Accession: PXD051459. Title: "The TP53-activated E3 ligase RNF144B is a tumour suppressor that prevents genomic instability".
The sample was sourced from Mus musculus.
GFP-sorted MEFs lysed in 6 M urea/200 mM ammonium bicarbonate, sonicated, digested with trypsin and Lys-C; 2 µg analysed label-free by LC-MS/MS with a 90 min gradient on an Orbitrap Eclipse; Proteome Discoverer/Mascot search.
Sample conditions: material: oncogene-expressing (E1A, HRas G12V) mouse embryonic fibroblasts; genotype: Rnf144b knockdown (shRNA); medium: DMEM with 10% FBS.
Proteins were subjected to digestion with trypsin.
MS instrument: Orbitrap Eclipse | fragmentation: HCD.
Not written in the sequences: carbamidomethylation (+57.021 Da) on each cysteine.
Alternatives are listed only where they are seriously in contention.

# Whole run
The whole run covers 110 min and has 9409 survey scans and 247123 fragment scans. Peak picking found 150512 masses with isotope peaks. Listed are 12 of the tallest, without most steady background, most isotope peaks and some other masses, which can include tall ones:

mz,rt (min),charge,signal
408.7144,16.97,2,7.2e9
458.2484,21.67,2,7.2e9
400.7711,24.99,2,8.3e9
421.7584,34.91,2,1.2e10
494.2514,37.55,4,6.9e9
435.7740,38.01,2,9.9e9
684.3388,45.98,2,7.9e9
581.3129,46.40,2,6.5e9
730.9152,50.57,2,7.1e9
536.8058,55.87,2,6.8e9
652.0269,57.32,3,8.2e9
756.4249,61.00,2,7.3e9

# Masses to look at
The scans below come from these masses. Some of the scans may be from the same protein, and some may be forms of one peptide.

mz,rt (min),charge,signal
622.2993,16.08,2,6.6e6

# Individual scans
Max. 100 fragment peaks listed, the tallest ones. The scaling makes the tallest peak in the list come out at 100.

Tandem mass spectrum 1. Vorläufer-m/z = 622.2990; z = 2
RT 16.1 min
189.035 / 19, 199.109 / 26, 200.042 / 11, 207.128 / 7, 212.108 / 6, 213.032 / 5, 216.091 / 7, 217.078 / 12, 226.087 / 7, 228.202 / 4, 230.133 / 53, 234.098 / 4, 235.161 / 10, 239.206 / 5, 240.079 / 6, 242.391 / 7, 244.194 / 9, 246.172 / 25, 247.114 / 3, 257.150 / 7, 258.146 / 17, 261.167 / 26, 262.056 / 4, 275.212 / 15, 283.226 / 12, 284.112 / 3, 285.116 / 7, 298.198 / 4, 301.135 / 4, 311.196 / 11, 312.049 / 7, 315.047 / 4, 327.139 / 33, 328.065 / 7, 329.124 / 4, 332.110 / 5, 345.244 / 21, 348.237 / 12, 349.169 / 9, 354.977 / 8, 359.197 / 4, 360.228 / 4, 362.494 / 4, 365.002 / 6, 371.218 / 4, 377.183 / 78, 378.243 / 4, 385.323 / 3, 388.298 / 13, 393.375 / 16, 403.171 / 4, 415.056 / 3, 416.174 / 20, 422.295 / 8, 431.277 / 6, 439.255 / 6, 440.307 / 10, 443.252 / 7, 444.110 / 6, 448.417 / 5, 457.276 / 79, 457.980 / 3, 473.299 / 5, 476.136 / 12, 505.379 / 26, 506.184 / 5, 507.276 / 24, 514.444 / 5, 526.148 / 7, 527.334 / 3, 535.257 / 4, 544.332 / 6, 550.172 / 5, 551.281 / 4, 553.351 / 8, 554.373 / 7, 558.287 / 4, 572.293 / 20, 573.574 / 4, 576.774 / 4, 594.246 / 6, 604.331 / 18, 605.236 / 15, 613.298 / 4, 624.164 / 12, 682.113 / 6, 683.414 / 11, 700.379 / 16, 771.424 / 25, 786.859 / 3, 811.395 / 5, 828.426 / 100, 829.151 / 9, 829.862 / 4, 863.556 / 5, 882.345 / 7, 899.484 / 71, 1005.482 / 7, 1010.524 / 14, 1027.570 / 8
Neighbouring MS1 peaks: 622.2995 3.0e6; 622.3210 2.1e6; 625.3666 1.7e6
What each peak is:
828.426 y(8)
457.276 y(4)
377.183 y(7)-H2O(2+)
899.484 y(9)
327.139 b(3)-H2O
261.167 y(2)
771.424 y(7)
572.293 y(5)
416.174 b(4)
700.379 y(6)
1010.524 y(10)-NH3
217.078 b(2)
811.395 y(8)-NH3
613.298 prec-H2O(2+)
360.228 y(3)
Assignment: DTQAGAQDPVNK - firm

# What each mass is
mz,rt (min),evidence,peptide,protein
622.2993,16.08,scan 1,DTQAGAQDPVNK,Dennd4c